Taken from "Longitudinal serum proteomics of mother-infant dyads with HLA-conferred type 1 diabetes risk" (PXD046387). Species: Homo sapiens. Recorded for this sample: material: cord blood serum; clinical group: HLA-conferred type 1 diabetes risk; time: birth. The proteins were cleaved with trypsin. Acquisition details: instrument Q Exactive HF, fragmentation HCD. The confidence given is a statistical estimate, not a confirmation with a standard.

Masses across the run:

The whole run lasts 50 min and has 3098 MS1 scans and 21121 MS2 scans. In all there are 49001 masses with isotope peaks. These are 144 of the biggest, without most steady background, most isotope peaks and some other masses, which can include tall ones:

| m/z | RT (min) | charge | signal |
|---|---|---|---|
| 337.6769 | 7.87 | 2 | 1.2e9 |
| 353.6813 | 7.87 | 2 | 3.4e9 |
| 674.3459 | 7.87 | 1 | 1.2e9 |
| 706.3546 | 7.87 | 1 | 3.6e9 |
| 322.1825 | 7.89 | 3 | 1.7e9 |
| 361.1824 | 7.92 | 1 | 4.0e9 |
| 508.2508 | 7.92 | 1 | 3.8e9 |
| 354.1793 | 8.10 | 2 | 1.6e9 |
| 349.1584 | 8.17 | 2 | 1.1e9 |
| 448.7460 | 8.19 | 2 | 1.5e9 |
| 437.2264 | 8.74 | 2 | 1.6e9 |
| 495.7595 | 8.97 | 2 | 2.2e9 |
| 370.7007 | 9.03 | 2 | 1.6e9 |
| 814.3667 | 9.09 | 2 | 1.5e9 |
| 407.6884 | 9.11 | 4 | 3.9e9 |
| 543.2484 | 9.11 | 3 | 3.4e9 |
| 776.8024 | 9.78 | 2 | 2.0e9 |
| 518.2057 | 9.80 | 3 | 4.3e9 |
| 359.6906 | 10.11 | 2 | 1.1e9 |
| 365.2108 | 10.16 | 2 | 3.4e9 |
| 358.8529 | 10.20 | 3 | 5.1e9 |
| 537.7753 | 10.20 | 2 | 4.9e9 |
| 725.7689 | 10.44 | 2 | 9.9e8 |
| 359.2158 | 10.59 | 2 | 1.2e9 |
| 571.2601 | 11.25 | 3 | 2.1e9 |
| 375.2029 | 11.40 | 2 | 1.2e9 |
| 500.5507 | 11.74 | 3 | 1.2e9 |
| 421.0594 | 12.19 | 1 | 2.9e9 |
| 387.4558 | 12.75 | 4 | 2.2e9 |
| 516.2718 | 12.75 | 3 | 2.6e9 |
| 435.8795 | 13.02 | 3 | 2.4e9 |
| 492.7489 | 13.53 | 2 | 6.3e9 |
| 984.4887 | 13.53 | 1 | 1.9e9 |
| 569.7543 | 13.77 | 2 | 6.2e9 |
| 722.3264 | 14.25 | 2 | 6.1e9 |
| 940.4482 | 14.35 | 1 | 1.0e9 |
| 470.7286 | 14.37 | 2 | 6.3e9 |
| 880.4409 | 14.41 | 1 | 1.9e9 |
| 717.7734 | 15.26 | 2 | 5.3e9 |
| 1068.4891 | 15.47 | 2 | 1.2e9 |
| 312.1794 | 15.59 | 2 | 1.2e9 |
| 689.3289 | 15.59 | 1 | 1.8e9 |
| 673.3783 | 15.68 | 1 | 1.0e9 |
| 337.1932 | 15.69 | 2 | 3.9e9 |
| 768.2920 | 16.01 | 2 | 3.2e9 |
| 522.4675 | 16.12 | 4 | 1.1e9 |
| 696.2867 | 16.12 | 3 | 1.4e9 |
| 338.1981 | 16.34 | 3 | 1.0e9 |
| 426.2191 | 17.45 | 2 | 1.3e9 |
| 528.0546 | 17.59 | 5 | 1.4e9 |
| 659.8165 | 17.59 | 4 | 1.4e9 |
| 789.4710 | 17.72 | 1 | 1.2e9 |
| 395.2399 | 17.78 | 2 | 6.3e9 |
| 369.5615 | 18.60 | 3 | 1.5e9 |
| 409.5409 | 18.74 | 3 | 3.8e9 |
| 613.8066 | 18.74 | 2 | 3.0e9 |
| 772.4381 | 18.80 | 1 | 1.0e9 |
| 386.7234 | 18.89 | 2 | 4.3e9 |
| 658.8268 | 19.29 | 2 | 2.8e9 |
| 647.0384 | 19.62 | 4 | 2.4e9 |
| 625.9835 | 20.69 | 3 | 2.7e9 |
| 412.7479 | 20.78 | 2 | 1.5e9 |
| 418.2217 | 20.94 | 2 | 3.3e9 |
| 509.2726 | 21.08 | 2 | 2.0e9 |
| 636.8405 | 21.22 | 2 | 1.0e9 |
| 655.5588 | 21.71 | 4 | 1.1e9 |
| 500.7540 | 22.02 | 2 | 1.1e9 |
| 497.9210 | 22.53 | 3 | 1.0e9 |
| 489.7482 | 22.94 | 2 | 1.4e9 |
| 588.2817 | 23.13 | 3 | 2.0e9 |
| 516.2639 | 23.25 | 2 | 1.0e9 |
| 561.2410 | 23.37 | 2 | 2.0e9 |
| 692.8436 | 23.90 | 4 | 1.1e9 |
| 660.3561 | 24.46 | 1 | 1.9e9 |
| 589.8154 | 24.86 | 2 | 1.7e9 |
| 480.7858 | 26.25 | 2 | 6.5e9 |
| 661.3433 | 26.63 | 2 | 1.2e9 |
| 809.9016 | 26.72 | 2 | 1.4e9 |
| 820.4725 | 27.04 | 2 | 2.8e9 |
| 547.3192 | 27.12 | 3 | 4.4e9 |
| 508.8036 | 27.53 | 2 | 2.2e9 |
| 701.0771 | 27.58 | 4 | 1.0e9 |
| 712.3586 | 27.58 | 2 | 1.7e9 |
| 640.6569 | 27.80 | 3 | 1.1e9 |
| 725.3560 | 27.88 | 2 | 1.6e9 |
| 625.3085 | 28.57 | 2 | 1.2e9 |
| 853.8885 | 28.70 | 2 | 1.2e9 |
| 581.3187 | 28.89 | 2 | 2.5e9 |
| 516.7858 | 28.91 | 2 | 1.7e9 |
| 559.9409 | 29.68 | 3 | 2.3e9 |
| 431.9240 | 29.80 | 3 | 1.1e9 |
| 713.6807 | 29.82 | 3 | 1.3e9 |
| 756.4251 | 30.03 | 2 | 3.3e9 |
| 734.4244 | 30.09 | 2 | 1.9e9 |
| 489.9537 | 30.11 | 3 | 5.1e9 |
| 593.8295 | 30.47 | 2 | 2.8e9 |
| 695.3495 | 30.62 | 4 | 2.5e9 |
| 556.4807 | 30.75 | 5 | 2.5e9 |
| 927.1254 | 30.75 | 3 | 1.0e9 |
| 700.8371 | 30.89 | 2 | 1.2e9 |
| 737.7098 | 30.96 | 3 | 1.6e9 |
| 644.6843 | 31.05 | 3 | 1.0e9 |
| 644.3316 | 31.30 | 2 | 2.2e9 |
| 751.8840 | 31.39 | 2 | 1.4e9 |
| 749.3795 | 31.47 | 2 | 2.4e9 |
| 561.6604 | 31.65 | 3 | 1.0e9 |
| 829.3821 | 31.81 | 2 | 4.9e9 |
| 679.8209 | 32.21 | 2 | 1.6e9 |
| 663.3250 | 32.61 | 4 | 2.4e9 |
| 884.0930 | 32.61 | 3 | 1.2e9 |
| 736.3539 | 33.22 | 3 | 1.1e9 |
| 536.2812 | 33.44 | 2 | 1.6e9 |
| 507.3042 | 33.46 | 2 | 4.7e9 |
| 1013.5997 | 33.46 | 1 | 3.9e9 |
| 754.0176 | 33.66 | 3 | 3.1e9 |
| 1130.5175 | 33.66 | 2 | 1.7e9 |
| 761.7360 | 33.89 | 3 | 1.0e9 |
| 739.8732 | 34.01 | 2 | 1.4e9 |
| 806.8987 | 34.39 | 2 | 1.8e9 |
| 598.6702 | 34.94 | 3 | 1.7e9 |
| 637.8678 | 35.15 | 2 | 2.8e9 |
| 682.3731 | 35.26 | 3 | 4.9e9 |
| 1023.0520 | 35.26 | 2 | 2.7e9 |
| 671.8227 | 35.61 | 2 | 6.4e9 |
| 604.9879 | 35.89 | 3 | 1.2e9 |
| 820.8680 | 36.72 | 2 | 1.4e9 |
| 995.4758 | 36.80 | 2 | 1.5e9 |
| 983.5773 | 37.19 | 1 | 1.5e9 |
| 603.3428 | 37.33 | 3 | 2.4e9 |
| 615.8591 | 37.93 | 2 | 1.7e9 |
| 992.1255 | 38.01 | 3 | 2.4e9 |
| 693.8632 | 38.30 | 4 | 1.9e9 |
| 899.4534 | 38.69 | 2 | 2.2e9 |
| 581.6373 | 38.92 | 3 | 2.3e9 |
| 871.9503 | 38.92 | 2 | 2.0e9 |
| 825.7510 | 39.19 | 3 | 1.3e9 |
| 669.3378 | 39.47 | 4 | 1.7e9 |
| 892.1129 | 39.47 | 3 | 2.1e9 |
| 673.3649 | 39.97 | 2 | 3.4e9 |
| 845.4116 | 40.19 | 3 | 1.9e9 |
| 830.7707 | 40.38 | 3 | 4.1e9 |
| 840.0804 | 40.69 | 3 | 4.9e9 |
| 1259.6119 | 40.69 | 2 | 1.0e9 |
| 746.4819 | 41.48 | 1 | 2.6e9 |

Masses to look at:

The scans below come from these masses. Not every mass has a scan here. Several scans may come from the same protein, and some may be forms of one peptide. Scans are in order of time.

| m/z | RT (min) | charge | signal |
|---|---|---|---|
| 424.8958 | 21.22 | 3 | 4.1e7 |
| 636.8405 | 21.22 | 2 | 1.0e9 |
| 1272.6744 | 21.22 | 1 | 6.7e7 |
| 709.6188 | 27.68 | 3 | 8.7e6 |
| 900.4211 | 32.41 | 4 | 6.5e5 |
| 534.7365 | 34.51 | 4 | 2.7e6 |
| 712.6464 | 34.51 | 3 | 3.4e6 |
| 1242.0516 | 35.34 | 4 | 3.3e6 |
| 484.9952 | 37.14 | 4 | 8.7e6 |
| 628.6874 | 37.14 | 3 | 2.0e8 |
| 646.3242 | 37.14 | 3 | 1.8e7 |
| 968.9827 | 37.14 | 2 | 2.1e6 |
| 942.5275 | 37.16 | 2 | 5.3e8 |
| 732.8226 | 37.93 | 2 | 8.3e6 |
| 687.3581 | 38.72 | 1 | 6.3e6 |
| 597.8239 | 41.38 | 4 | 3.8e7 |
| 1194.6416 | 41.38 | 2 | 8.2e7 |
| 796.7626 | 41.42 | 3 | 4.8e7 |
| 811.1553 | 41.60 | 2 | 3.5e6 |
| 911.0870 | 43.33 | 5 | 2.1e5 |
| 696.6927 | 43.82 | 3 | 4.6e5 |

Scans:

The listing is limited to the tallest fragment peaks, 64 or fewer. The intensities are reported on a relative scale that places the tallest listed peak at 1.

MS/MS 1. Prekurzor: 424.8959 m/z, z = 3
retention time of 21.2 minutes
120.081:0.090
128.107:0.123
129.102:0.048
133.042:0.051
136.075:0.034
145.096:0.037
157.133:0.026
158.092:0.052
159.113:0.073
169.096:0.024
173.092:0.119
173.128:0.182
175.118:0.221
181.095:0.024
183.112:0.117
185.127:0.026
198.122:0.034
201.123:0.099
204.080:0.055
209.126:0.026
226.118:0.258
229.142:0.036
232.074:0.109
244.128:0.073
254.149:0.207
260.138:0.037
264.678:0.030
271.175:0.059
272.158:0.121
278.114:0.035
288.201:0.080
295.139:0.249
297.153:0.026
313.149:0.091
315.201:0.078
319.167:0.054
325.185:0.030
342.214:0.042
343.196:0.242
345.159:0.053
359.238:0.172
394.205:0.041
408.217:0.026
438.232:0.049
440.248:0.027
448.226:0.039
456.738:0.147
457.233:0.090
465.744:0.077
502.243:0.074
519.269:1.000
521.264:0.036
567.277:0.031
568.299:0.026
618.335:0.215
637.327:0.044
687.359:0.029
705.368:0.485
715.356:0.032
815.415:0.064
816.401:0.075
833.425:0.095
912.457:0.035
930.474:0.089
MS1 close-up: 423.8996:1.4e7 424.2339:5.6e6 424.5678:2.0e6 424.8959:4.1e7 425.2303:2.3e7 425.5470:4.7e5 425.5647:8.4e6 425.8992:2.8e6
Assigned peaks:
175.118  y1 +R
288.201  y2 +L
359.238  y3 +A
519.269  y4 +C[+57.0215]
260.138  y4²⁺
618.335  y5 +V
705.368  y6 +S
833.425  y7 +Q
930.474  y8 +P
465.744  y8²⁺
201.123  b2 +VT
272.158  b3 +A
343.196  b4 +A
440.248  b5 +P
158.092  y1-NH3
271.175  y2-NH3
342.214  y3-NH3
502.243  y4-NH3
687.359  y6-H2O
815.415  y7-H2O
816.401  y7-NH3
456.738  y8-H2O²⁺
457.233  y8-NH3²⁺
183.112  b2-H2O
254.149  b3-H2O
325.185  b4-H2O
637.327  b7-H2O
173.128  a2
315.201  a4
145.096  int TA-CO
157.133  int AL-CO
169.096  int AP
173.092  int TA
185.127  int AL
198.122  int PQ-CO
204.080  int C[+57.0215]A-CO
226.118  int PQ
232.074  int C[+57.0215]A
244.128  int TAA
295.139  int PQS-H2O
297.153  int APQ
313.149  int PQS
345.159  int C[+57.0215]AL
133.042  imm(C(cam))
Putative IDs:
- VTAAPQSVC[+57.0215]ALR - 0.99

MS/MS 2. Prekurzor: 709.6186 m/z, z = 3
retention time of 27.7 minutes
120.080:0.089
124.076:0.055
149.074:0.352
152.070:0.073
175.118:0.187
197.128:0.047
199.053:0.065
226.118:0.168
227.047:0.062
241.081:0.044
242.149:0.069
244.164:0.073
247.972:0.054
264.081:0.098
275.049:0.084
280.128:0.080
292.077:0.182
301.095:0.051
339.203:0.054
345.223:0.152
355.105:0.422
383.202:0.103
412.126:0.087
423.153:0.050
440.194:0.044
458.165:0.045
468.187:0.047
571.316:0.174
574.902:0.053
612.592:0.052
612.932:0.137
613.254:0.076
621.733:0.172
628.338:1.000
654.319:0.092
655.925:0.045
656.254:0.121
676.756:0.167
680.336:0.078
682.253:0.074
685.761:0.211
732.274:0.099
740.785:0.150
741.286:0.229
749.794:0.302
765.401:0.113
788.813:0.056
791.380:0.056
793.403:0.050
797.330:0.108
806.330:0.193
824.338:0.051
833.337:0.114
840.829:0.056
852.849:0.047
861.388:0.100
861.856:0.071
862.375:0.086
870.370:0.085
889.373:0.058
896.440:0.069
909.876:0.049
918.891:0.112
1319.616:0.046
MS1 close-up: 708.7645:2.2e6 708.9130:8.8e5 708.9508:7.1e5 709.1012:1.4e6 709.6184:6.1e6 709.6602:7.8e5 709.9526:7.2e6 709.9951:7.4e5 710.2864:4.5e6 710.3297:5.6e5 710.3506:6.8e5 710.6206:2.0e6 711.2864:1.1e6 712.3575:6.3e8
Assigned peaks:
175.118  y1 +R
345.223  y3 +GL
571.316  y5 +PE
628.338  y6 +G
765.401  y7 +H
383.202  y7²⁺
896.440  y8 +M
612.592  y15³⁺
292.077  b2 +MC[+57.0215]
909.876  y15-NH3²⁺
264.081  a2
339.203  int PQL
Putative IDs:
- MC[+57.0215]PQLQQYEMHGPEGLR with an iron(III) ion in place of three protons (+52.911 Da); the site is not settled - 0.40

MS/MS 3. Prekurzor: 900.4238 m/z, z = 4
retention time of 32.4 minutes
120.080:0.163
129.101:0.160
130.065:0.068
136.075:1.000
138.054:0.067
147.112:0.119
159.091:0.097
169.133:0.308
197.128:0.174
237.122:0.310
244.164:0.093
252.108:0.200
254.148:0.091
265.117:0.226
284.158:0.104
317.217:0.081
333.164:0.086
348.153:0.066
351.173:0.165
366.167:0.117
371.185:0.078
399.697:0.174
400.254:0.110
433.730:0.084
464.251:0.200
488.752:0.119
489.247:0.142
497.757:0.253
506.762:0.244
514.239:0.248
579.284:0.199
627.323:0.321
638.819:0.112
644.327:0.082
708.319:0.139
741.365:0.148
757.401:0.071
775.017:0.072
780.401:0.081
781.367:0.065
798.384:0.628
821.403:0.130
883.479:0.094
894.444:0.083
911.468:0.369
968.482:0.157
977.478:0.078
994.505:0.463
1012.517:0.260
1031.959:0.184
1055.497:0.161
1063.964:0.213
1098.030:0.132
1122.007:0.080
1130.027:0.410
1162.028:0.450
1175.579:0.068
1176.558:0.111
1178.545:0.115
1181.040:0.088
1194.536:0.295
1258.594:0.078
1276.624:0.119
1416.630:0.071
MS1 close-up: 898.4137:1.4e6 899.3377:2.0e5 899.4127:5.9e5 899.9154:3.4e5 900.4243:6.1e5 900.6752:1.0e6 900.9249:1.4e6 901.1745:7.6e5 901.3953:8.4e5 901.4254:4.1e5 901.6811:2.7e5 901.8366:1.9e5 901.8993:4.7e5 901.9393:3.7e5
Assigned peaks:
147.112  y1 +K
317.217  y3 +GL
464.251  y4 +M[+15.9949]
579.284  y5 +D
708.319  y6 +E
821.403  y7 +L
1055.497  y9 +SF
1063.964  y18²⁺
1162.028  y20²⁺ +PV
775.017  y20³⁺
252.108  b2 +HN
351.173  b3 +V
514.239  b4 +Y
627.323  b5 +I
741.365  b6 +N
371.185  b6²⁺
798.384  b7 +G
399.697  b7²⁺
911.468  b8 +I
1012.517  b9 +T
506.762  b9²⁺
1175.579  b10 +Y
1276.624  b11 +T
638.819  b11²⁺
129.101  y1-H2O
400.254  y4-CH4SO
644.327  y6-CH4SO
757.401  y7-CH4SO
1416.630  y12-CH4SO
1031.959  y18-CH4SO²⁺
1130.027  y20-CH4SO²⁺
333.164  b3-H2O
894.444  b8-NH3
994.505  b9-H2O
497.757  b9-H2O²⁺
883.479  a8
169.133  int PV-CO
197.128  int PV
237.122  int TY-CO
265.117  int TY
284.158  int PVS
348.153  int TYT-H2O
366.167  int TYT
120.080  imm(F)
136.075  imm(Y)
Putative IDs:
- HNVYINGITYTPVSSTNEKDM[+15.9949]YSFLEDM[+15.9949]GLK - 0.99

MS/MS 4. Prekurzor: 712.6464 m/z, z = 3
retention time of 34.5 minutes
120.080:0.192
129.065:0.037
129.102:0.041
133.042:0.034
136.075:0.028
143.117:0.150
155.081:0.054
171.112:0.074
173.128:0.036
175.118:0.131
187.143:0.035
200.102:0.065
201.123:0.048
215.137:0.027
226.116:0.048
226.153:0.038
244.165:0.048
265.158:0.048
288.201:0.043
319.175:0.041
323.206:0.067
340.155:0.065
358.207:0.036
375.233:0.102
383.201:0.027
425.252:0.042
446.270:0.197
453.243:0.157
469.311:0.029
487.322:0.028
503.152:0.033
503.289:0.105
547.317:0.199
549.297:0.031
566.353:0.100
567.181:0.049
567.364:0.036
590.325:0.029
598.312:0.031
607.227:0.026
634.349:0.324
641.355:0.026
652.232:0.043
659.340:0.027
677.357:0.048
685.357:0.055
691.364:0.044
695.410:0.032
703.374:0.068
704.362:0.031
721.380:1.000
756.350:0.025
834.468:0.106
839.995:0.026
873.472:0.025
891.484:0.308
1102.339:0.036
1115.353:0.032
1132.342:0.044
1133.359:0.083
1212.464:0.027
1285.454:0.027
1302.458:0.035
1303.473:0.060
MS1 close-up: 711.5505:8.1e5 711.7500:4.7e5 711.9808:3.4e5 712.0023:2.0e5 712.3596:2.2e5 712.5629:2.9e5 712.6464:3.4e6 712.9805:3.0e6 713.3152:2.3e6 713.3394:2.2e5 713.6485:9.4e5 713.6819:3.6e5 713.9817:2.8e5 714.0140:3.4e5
Assigned peaks:
175.118  y1 +R
288.201  y2 +L
375.233  y3 +S
446.270  y4 +A
547.317  y5 +T
634.349  y6 +S
721.380  y7 +S
834.468  y8 +I
891.484  y9 +G
129.065  b2 +AG
200.102  b3 +A
1132.342  b11
1302.458  b13 +LG
358.207  y3-NH3
265.158  y5-H2O²⁺
703.374  y7-H2O
873.472  y9-H2O
143.117  int GL-CO
171.112  int GL
173.128  int LS-CO
201.123  int LS
120.080  imm(F)
133.042  imm(C(cam))
Putative IDs:
- AGAFC[+57.0215]LSEDAGLGISSTASLR, carrying an iron(III) ion in place of three protons (+52.911 Da) at an undetermined site - 0.90

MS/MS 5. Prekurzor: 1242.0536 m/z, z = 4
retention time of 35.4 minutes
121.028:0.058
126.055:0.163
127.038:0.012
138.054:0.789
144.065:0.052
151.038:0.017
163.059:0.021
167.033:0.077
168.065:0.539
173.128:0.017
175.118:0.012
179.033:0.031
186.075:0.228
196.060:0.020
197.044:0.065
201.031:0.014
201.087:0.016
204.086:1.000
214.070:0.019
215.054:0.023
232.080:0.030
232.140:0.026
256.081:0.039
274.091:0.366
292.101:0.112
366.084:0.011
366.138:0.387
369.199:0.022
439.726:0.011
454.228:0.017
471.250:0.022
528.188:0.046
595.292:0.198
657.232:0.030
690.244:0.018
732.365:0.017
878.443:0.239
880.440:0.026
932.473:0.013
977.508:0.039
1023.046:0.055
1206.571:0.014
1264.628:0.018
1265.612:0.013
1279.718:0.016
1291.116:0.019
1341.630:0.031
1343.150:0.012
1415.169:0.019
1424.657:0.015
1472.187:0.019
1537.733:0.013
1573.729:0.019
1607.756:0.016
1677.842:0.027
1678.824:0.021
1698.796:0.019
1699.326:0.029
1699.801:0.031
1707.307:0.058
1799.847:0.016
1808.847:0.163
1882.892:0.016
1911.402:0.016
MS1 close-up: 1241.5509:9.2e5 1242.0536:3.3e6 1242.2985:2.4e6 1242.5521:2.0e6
Assigned peaks:
175.118  y1 +R
232.140  y2 +G
369.199  y3 +H
595.292  y5 +PE
878.443  y8 +PSV
439.726  y8²⁺
977.508  y9 +V
1264.628  y12 +GTE
1424.657  y13 +C[+57.0215]
1537.733  y14 +L
1291.116  y24²⁺
1341.630  y25²⁺ +T
1415.169  y26²⁺ +F
1472.187  y27²⁺ +N
471.250  b5
732.365  b7 +NF
932.473  b9 +TV
454.228  b5-NH3
173.128  a2
138.054  oxonium HexNAc fragment
144.065  oxonium HexNAc fragment
168.065  oxonium HexNAc-2H2O
186.075  oxonium HexNAc-H2O
204.086  oxonium HexNAc
366.138  oxonium HexHexNAc
528.188  oxonium Hex2HexNAc
1707.307  Y0²⁺
1808.847  Y1²⁺
201.087  int AE
Putative IDs:
- SLGNVNFTVSAEALESQELC[+57.0215]GTEVPSVPEHGR with an N-glycan of about 1550 Da, composition not settled, taking the precursor as the M+2 isotope peak - 0.90

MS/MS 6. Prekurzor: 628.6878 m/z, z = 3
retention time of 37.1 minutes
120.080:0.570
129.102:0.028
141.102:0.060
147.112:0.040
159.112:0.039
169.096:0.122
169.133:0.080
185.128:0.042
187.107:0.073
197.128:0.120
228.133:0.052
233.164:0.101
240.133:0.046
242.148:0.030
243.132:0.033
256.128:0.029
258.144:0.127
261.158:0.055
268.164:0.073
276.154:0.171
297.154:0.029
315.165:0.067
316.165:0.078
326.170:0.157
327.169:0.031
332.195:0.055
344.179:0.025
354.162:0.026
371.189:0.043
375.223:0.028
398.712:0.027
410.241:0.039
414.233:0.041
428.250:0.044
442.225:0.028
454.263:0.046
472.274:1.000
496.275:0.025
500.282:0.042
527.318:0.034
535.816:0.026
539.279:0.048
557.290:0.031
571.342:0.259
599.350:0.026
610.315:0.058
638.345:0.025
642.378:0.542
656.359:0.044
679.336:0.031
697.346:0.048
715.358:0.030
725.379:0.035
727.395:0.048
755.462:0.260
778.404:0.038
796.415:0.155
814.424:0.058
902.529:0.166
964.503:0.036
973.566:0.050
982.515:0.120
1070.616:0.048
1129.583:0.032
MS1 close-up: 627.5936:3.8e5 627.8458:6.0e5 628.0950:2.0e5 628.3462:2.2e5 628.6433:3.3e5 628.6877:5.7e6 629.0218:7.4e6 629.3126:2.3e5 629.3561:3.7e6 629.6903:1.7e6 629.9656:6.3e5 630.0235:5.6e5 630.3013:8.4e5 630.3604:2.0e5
Assigned peaks:
147.112  y1 +K
276.154  y2 +E
375.223  y3 +V
472.274  y4 +P
571.342  y5 +V
642.378  y6 +A
755.462  y7 +L
902.529  y8 +F
973.566  y9 +A
1070.616  y10 +P
535.816  y10²⁺
187.107  b2 +VS
414.233  b4 +VQ
527.318  b5 +L
656.359  b6 +E
727.395  b7 +A
814.424  b8 +S
982.515  b10 +PA
1129.583  b11 +F
129.102  y1-H2O
258.144  y2-H2O
454.263  y4-H2O
169.096  b2-H2O
268.164  b3-H2O
638.345  b6-H2O
796.415  b8-H2O
964.503  b10-H2O
159.112  a2
169.133  int VP-CO
185.128  int LA
197.128  int VP
228.133  int VQ
233.164  int FL-CO
242.148  int QL
243.132  int LE
256.128  int ASP
261.158  int FL
297.154  int SVQ-H2O
315.165  int SVQ
316.165  int PAF
326.170  int PVE
332.195  int AFL
371.189  int QLE
428.250  int SVQL
442.225  int QLEA
500.282  int PAFLA
599.350  int PAFLAV
120.080  imm(F)
Putative IDs:
- VSVQLEASPAFLAVPVEK - 0.99

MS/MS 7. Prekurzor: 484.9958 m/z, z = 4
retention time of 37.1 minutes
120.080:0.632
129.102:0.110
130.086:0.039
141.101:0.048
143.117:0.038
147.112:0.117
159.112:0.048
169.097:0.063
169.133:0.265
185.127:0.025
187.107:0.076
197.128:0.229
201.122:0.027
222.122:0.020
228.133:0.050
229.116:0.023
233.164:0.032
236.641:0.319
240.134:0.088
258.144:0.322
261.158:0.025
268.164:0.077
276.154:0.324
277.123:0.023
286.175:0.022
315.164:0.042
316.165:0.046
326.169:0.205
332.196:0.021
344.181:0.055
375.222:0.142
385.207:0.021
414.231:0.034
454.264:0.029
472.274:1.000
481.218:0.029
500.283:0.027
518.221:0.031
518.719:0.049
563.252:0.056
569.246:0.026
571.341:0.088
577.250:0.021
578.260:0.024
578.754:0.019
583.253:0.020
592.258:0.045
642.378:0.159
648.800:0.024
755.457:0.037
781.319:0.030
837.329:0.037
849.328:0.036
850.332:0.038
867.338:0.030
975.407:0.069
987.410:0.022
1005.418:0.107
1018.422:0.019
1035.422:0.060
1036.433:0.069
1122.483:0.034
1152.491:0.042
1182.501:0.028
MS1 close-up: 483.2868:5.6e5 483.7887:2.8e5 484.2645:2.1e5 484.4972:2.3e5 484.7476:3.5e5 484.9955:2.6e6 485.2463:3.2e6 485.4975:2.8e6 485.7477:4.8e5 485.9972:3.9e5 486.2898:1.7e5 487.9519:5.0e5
Compared with scan 6, the neutral mass is about 52.91 Da heavier. Recurring here: scan 6's b4, y1, y2, y3, y4, y5, y6 and y7. Moved by the same mass: scan 6's b8 to 867.338, b10 to 1035.422, b11 to 1182.501.
Assigned peaks:
147.112  y1 +K
276.154  y2 +E
375.222  y3 +V
472.274  y4 +P
236.641  y4²⁺
571.341  y5 +V
642.378  y6 +A
755.457  y7 +L
187.107  b2 +VS
286.175  b3 +V
414.231  b4 +Q
867.338  b8
1035.422  b10 +PA
1182.501  b11 +F
129.102  y1-H2O
130.086  y1-NH3
258.144  y2-H2O
454.264  y4-H2O
169.097  b2-H2O
268.164  b3-H2O
849.328  b8-H2O
159.112  a2
169.133  int VP-CO
185.127  int LA
197.128  int VP
201.122  int VE-CO
228.133  int VQ
229.116  int VE
233.164  int FL-CO
261.158  int FL
315.164  int SVQ
316.165  int PAF
326.169  int PVE
332.196  int AFL
500.283  int PAFLA
120.080  imm(F)
850.332  b8-H2O 13C
1036.433  b10 13C
Putative IDs:
- VSVQLEASPAFLAVPVEK with an iron(III) ion in place of three protons (+52.911 Da); the site is not settled - 0.90

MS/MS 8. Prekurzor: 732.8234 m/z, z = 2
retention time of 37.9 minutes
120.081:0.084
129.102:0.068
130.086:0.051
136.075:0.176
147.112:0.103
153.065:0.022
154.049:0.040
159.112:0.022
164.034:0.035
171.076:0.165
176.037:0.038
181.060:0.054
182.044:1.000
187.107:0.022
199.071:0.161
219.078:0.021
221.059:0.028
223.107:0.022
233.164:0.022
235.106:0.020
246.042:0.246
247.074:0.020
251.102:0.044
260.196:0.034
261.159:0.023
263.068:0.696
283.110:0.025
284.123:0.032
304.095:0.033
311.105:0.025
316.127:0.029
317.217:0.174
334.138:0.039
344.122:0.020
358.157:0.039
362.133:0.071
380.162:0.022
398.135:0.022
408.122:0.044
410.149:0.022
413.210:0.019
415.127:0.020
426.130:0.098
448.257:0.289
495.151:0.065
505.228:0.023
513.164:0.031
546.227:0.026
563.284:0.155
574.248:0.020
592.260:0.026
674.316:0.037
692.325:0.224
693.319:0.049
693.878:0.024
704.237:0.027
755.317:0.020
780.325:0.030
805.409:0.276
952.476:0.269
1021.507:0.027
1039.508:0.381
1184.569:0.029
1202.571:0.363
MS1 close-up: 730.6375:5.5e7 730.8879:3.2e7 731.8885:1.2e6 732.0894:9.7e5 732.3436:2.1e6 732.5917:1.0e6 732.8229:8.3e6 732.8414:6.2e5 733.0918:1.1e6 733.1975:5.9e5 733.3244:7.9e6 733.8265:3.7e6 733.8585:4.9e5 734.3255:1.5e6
Assigned peaks:
147.112  y1 +K
260.196  y2 +L
317.217  y3 +G
448.257  y4 +M
563.284  y5 +D
692.325  y6 +E
805.409  y7 +L
952.476  y8 +F
1039.508  y9 +S
1202.571  y10 +Y
263.068  b2 +DM[+15.9949]
426.130  b3 +Y
513.164  b4 +S
129.102  y1-H2O
130.086  y1-NH3
674.316  y6-H2O
1021.507  y9-H2O
1184.569  y10-H2O
199.071  b2-CH4SO
362.133  b3-CH4SO
408.122  b3-H2O
495.151  b4-H2O
398.135  a3
219.078  int DM-CO
223.107  int YS-CO
233.164  int FL-CO
235.106  int SF
247.074  int DM
251.102  int YS
261.159  int FL
283.110  int M[+15.9949]Y-CO
304.095  int DMG
311.105  int M[+15.9949]Y
358.157  int LED
505.228  int FLED
120.081  imm(F)
136.075  imm(Y)
Putative IDs:
- DM[+15.9949]YSFLEDMGLK - 0.99

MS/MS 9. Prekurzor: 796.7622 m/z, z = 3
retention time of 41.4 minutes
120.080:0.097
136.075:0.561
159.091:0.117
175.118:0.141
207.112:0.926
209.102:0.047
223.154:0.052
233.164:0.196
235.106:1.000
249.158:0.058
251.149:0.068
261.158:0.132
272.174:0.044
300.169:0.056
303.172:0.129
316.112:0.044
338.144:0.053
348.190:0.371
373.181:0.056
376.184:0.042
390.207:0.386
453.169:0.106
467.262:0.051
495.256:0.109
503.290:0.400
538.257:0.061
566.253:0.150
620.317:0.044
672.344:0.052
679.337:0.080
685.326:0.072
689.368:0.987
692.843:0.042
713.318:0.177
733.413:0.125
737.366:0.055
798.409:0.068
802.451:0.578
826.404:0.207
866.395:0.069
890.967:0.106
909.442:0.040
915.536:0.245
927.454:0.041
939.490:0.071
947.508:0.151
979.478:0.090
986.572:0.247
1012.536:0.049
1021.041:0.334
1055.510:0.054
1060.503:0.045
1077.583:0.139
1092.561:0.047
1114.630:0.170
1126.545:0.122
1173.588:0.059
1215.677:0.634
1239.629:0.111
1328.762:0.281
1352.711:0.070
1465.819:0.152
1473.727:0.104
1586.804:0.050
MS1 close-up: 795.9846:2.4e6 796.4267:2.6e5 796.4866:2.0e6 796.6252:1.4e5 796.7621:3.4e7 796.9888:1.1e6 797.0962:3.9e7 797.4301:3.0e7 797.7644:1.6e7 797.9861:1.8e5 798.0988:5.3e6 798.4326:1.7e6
Assigned peaks:
175.118  y1 +R
303.172  y2 +Q
390.207  y3 +S
503.290  y4 +L
689.368  y5 +W
802.451  y6 +I
915.536  y7 +L
986.572  y8 +A
1114.630  y9 +Q
1215.677  y10 +T
1328.762  y11 +I
1465.819  y12 +H
733.413  y12²⁺
890.967  y15²⁺ +DEA
947.508  y16²⁺ +I
1021.041  y17²⁺ +F
1077.583  y18²⁺ +I
235.106  b2 +AY
348.190  b3 +I
495.256  b4 +F
1060.503  b9
1173.588  b10 +I
1473.727  b13 +TQA
737.366  b13²⁺
1586.804  b14 +L
373.181  y3-NH3
672.344  y5-NH3
1012.536  y17-NH3²⁺
692.843  b12-H2O²⁺
207.112  a2
467.262  a4
209.102  int AH
223.154  int HI-CO
233.164  int IF-CO
251.149  int HI
261.158  int IF
272.174  int IW-CO
300.169  int IW
316.112  int DEA
338.144  int EAH
376.184  int FID
453.169  int DEAH
120.080  imm(F)
136.075  imm(Y)
159.091  imm(W)
Putative IDs:
- AYIFIDEAHITQALIWLSQR - 0.99

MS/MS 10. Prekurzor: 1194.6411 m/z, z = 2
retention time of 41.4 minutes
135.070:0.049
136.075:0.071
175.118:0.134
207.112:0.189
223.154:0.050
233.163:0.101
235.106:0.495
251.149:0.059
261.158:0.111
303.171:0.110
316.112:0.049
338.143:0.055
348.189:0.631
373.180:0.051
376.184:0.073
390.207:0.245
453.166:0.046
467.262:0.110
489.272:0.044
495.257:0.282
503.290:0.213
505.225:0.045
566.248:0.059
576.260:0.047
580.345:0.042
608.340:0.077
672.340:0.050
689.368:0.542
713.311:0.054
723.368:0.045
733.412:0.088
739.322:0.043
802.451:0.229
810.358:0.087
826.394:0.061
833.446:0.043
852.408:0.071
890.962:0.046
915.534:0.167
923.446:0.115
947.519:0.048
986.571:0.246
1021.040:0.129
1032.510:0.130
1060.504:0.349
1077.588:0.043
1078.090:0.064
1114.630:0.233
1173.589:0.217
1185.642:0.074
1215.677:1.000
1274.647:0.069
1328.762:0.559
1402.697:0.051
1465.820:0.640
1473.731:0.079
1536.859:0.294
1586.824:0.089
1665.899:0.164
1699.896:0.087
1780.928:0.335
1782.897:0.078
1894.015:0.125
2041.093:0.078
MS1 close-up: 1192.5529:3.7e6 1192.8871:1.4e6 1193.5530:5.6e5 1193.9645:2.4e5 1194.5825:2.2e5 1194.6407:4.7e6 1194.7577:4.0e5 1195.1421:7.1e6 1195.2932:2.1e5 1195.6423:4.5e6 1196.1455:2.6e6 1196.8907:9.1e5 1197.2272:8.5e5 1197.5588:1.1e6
Same neutral mass as scan 9, in a different charge state and at about the same time. The peaks in common include that scan's y9, y10, y11, y12, y12²⁺, y15²⁺, y17²⁺ and y18²⁺.
Assigned peaks:
175.118  y1 +R
390.207  y3 +SQ
503.290  y4 +L
689.368  y5 +W
802.451  y6 +I
915.534  y7 +L
986.571  y8 +A
1114.630  y9 +Q
1215.677  y10 +T
1328.762  y11 +I
1465.820  y12 +H
733.412  y12²⁺
1536.859  y13 +A
1665.899  y14 +E
833.446  y14²⁺
1780.928  y15 +D
890.962  y15²⁺
1894.015  y16 +I
2041.093  y17 +F
1021.040  y17²⁺
1077.588  y18²⁺ +I
235.106  b2 +AY
348.189  b3 +I
495.257  b4 +F
608.340  b5 +I
723.368  b6 +D
852.408  b7 +E
923.446  b8 +A
1060.504  b9 +H
1173.589  b10 +I
1274.647  b11 +T
1402.697  b12 +Q
1473.731  b13 +A
1586.824  b14 +L
1699.896  b15 +I
373.180  y3-NH3
672.340  y5-NH3
207.112  a2
467.262  a4
580.345  a5
1032.510  a9
223.154  int HI-CO
233.163  int IF-CO
251.149  int HI
261.158  int IF
316.112  int DEA
338.143  int EAH
376.184  int FID
489.272  int IFID
505.225  int FIDE
136.075  imm(Y)
1078.090  y18²⁺ 13C
Putative IDs:
- AYIFIDEAHITQALIWLSQR - 0.99

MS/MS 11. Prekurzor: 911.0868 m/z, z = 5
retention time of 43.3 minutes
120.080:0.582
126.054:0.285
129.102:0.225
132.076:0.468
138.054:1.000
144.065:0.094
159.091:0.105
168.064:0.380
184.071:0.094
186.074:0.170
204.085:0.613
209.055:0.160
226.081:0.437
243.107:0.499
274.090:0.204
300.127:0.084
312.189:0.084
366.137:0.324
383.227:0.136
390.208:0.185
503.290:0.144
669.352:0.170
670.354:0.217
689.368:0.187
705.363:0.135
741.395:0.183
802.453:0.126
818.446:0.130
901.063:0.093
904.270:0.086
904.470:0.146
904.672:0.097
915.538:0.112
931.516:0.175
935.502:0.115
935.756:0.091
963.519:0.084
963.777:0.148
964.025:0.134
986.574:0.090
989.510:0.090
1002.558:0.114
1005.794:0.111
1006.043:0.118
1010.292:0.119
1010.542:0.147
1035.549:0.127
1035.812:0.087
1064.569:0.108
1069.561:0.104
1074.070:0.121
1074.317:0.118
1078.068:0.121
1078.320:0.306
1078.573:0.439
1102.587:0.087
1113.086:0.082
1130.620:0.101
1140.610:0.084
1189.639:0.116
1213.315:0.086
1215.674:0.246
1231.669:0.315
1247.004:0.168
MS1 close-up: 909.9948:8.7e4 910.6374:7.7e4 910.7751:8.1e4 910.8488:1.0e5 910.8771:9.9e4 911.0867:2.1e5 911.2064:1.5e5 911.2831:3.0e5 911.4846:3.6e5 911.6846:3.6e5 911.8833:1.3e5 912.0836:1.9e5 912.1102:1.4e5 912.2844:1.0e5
Assigned peaks:
390.208  y3 +SQR
503.290  y4 +L
705.363  y5 +W[+15.9949]
818.446  y6 +I
931.516  y7 +L
1002.558  y8 +A
1130.620  y9 +Q
1231.669  y10 +T
1069.561  y27³⁺
243.107  b2 +NQ
300.127  b3 +G
226.081  b2-NH3
120.080  imm(F)
159.091  imm(W)
Putative IDs:
- NQGNTWLTAFVLKTFAQARAYIFIDEAHITQALIW[+15.9949]LSQR - 0.20
- NQGNTW[+15.9949]LTAFVLKTFAQARAYIFIDEAHITQALIWLSQR - 0.15

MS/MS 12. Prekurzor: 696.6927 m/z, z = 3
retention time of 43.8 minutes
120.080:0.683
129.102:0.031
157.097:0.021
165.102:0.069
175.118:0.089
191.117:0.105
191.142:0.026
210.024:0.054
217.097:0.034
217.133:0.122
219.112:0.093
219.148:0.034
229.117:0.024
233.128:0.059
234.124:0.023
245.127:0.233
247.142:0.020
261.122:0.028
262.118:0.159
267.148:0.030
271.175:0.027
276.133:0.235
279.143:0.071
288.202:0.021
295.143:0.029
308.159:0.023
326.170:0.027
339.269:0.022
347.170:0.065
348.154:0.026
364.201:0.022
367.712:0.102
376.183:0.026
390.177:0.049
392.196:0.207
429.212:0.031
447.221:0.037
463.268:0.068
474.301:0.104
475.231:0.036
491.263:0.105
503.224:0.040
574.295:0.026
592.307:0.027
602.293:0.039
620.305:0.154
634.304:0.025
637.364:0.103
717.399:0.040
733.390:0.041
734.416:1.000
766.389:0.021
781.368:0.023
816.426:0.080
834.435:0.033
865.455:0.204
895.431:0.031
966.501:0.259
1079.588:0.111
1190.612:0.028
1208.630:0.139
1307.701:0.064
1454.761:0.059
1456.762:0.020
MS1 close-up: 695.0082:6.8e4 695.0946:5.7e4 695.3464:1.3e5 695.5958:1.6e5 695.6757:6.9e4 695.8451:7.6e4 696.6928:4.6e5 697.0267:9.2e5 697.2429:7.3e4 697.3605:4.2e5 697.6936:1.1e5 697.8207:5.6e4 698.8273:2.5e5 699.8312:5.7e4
Assigned peaks:
175.118  y1 +R
288.202  y2 +I
474.301  y4 +SV
637.364  y5 +Y
734.416  y6 +P
367.712  y6²⁺
865.455  y7 +M
966.501  y8 +T
1079.588  y9 +L
1208.630  y10 +E
1307.701  y11 +V
1454.761  y12 +F
262.118  b2 +[+43.0058]-AF
390.177  b3 +Q
781.368  b6 +PFF
271.175  y2-NH3
1190.612  y10-H2O
234.124  a2
217.133  int PF-CO
219.148  int FV-CO
229.117  int VE
233.128  int PY-CO
245.127  int PF
247.142  int FV
261.122  int PY
267.148  int FF-CO
276.133  int FQ
295.143  int FF
348.154  int PYS
376.183  int FVE
392.196  int PFF
447.221  int PYSV
491.263  int PFFV
620.305  int PFFVE
733.390  int PFFVEL
120.080  imm(F)
Putative IDs:
- [+43.0058]-AFQPFFVELTMPYSVIR - 0.80

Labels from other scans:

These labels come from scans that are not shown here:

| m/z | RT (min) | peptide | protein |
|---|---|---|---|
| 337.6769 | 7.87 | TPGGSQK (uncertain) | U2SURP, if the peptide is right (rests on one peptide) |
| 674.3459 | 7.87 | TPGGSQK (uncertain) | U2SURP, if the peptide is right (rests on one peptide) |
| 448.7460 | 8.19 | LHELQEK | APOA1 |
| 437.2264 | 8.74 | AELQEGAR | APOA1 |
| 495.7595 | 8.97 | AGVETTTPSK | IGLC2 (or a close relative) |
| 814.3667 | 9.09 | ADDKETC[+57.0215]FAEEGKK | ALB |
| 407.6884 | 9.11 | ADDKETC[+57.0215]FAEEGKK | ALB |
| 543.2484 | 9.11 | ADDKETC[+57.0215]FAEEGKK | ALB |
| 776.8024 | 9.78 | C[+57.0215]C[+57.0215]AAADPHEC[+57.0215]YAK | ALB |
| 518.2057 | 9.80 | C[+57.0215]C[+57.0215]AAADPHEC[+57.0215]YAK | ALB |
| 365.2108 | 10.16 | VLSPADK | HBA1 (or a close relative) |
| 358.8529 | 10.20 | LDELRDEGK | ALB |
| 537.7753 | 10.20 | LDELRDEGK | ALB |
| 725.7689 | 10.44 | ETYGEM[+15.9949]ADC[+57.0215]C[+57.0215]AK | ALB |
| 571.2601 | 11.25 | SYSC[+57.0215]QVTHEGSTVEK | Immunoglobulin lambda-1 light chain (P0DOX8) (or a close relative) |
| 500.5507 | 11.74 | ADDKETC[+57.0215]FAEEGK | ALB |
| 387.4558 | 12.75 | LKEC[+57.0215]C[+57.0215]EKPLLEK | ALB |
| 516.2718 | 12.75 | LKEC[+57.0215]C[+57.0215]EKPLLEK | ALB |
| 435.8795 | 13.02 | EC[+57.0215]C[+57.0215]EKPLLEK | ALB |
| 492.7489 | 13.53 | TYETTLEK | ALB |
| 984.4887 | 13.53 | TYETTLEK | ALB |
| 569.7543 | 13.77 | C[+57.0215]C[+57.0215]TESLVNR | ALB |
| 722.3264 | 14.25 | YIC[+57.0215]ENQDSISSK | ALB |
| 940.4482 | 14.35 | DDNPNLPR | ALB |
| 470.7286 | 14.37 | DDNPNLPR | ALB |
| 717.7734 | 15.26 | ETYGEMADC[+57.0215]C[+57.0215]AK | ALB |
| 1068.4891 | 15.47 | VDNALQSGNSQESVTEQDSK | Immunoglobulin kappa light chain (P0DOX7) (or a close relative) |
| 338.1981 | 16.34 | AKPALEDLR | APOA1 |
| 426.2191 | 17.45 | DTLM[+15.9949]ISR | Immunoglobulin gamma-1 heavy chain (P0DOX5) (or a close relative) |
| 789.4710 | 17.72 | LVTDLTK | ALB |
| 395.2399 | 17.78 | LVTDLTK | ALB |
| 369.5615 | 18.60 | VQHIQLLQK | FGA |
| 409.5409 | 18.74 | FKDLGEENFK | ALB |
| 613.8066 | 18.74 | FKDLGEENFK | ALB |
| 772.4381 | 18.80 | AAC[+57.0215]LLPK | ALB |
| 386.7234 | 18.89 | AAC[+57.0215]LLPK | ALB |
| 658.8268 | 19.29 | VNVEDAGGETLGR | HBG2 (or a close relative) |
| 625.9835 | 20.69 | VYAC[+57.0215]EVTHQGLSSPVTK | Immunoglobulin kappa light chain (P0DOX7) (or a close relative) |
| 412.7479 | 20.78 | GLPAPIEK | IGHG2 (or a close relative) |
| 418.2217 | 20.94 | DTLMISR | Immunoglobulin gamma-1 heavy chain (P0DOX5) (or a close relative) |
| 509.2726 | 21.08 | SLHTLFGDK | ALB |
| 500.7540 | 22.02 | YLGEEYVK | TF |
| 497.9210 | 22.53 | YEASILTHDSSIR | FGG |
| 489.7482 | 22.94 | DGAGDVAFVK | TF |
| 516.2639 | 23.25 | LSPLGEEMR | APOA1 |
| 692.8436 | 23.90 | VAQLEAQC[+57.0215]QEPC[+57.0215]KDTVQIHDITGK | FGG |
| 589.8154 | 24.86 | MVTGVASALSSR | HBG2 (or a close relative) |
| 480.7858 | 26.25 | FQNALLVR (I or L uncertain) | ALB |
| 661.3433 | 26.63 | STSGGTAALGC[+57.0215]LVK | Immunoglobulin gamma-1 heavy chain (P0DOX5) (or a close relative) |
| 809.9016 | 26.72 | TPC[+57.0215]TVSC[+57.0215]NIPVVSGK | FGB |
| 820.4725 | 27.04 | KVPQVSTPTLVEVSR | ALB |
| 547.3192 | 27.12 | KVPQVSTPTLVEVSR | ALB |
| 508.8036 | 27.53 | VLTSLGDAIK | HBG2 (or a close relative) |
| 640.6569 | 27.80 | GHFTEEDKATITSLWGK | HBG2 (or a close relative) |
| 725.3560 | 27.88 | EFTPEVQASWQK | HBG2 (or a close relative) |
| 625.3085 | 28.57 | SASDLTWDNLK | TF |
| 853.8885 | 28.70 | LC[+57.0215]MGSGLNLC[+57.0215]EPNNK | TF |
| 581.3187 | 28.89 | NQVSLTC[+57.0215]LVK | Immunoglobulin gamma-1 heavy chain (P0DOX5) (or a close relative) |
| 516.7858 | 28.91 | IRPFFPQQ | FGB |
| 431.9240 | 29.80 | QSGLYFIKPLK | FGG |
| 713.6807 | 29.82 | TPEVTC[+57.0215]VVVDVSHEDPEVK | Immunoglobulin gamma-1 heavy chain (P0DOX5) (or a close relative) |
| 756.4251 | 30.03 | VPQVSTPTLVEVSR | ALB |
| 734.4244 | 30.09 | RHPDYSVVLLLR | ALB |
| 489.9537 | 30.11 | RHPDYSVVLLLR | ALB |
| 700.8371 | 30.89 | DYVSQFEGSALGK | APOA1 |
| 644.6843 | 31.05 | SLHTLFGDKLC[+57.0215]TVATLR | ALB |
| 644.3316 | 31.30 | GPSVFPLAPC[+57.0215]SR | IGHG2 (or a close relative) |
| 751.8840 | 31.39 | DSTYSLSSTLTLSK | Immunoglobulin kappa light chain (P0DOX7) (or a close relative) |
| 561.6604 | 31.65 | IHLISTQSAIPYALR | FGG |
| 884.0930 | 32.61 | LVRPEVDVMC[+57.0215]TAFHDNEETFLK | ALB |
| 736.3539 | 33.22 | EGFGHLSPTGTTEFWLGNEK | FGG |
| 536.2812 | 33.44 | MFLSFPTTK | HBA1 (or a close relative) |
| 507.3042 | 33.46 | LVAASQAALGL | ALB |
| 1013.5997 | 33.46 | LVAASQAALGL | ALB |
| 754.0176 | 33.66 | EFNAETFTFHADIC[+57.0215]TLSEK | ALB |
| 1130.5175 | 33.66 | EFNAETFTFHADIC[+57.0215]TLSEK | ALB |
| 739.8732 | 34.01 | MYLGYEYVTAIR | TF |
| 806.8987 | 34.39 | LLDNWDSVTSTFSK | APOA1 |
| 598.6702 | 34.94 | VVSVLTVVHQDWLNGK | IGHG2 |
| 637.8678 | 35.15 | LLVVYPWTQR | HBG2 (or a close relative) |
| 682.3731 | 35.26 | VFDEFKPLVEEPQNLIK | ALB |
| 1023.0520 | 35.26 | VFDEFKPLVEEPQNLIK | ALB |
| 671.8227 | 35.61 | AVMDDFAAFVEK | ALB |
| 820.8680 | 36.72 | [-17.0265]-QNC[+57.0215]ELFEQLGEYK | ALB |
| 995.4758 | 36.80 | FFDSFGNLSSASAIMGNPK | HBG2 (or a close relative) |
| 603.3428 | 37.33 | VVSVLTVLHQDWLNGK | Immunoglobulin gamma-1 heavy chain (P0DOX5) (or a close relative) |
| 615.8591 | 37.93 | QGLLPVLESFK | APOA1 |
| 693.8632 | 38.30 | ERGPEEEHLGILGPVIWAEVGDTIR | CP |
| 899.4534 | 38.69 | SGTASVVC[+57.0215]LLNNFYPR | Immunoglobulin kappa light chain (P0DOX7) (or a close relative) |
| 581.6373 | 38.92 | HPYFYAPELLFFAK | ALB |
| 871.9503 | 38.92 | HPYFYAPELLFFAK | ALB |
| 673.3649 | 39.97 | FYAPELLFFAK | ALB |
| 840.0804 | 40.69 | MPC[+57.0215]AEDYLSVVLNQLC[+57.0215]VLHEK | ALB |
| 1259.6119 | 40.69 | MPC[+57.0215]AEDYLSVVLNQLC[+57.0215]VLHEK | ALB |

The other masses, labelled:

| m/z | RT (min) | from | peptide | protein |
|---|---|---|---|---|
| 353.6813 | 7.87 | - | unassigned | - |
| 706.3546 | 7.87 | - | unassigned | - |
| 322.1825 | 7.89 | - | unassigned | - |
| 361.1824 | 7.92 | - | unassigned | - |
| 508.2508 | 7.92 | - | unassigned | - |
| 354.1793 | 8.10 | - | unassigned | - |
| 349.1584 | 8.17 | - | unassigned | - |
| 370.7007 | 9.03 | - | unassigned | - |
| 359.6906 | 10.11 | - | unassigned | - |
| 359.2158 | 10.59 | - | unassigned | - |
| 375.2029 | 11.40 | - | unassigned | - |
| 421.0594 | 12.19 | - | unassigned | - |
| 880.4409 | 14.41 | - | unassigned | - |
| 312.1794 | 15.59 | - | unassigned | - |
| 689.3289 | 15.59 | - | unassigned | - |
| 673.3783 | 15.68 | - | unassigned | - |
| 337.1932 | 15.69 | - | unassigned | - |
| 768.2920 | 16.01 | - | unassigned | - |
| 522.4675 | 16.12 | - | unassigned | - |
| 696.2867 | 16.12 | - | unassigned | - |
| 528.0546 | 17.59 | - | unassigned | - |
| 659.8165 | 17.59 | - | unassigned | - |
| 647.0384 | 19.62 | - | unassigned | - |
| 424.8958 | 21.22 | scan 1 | VTAAPQSVC[+57.0215]ALR | A2M |
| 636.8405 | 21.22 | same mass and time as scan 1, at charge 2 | VTAAPQSVC[+57.0215]ALR | A2M |
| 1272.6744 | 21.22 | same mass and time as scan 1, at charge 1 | VTAAPQSVC[+57.0215]ALR | A2M |
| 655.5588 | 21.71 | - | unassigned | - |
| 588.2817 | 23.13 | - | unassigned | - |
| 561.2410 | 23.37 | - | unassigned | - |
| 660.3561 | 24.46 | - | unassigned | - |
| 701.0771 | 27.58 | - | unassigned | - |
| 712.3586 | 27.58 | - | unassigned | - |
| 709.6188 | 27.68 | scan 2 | MC[+57.0215]PQLQQYEMHGPEGLR and an iron(III) ion in place of three protons (+52.911 Da), position not fixed by the fragments (only a guess) | A2M, if the peptide is right |
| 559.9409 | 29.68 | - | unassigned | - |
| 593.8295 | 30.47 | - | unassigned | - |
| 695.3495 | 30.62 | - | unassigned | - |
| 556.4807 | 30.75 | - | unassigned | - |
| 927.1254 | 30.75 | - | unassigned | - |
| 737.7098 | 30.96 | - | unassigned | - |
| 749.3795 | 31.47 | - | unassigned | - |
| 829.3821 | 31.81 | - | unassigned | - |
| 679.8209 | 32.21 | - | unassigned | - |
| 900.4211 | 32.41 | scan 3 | HNVYINGITYTPVSSTNEKDM[+15.9949]YSFLEDM[+15.9949]GLK | A2M |
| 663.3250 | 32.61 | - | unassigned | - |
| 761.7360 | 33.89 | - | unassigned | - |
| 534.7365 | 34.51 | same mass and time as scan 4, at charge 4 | AGAFC[+57.0215]LSEDAGLGISSTASLR with an iron(III) ion in place of three protons (+52.911 Da) (unlocalised) | A2M (or a close relative) |
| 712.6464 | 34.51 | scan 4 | AGAFC[+57.0215]LSEDAGLGISSTASLR with an iron(III) ion in place of three protons (+52.911 Da) (unlocalised) | A2M (or a close relative) |
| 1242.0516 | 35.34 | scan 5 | SLGNVNFTVSAEALESQELC[+57.0215]GTEVPSVPEHGR, glycosylated (about 1550 Da of glycan, composition uncertain), taking the precursor as the M+2 isotope peak | A2M |
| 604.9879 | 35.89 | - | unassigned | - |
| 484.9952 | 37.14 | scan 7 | VSVQLEASPAFLAVPVEK + an iron(III) ion in place of three protons (+52.911 Da) (site open) | A2M |
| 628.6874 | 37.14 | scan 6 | VSVQLEASPAFLAVPVEK | A2M |
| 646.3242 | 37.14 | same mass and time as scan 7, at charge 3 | VSVQLEASPAFLAVPVEK and an iron(III) ion in place of three protons (+52.911 Da), position not fixed by the fragments | A2M |
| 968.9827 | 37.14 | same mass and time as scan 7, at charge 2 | VSVQLEASPAFLAVPVEK and an iron(III) ion in place of three protons (+52.911 Da), position not fixed by the fragments | A2M |
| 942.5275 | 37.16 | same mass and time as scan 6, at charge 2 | VSVQLEASPAFLAVPVEK | A2M |
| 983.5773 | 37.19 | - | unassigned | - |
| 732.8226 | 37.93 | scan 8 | DM[+15.9949]YSFLEDMGLK | A2M |
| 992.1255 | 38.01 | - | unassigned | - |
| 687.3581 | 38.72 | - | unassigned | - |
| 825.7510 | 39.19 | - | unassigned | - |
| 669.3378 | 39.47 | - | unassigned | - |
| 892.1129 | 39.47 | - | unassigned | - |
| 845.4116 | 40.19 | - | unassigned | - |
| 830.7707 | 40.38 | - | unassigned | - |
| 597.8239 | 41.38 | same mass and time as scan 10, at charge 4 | AYIFIDEAHITQALIWLSQR | A2M |
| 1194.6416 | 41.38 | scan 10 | AYIFIDEAHITQALIWLSQR | A2M |
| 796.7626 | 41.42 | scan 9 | AYIFIDEAHITQALIWLSQR | A2M |
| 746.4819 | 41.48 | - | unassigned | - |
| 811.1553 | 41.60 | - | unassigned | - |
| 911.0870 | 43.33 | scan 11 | NQGNTWLTAFVLKTFAQARAYIFIDEAHITQALIW[+15.9949]LSQR (only a guess) | A2M, if the peptide is right |
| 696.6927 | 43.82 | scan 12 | [+43.0058]-AFQPFFVELTMPYSVIR (uncertain) | A2M (or a close relative), if the peptide is right |

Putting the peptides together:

- Scans 1, 3, 4, 5, 6, 7, 8, 9 and 10: 7 peptides of Alpha-2-macroglobulin (A2M, P01023). These scans cover residues 587-598, 646-676, 767-787, 824-841, 864-895 and 1054-1073 of its 1474 residues. 1 of the peptides could also come from a close relative. Scans 2, 11 and 12 may belong here too.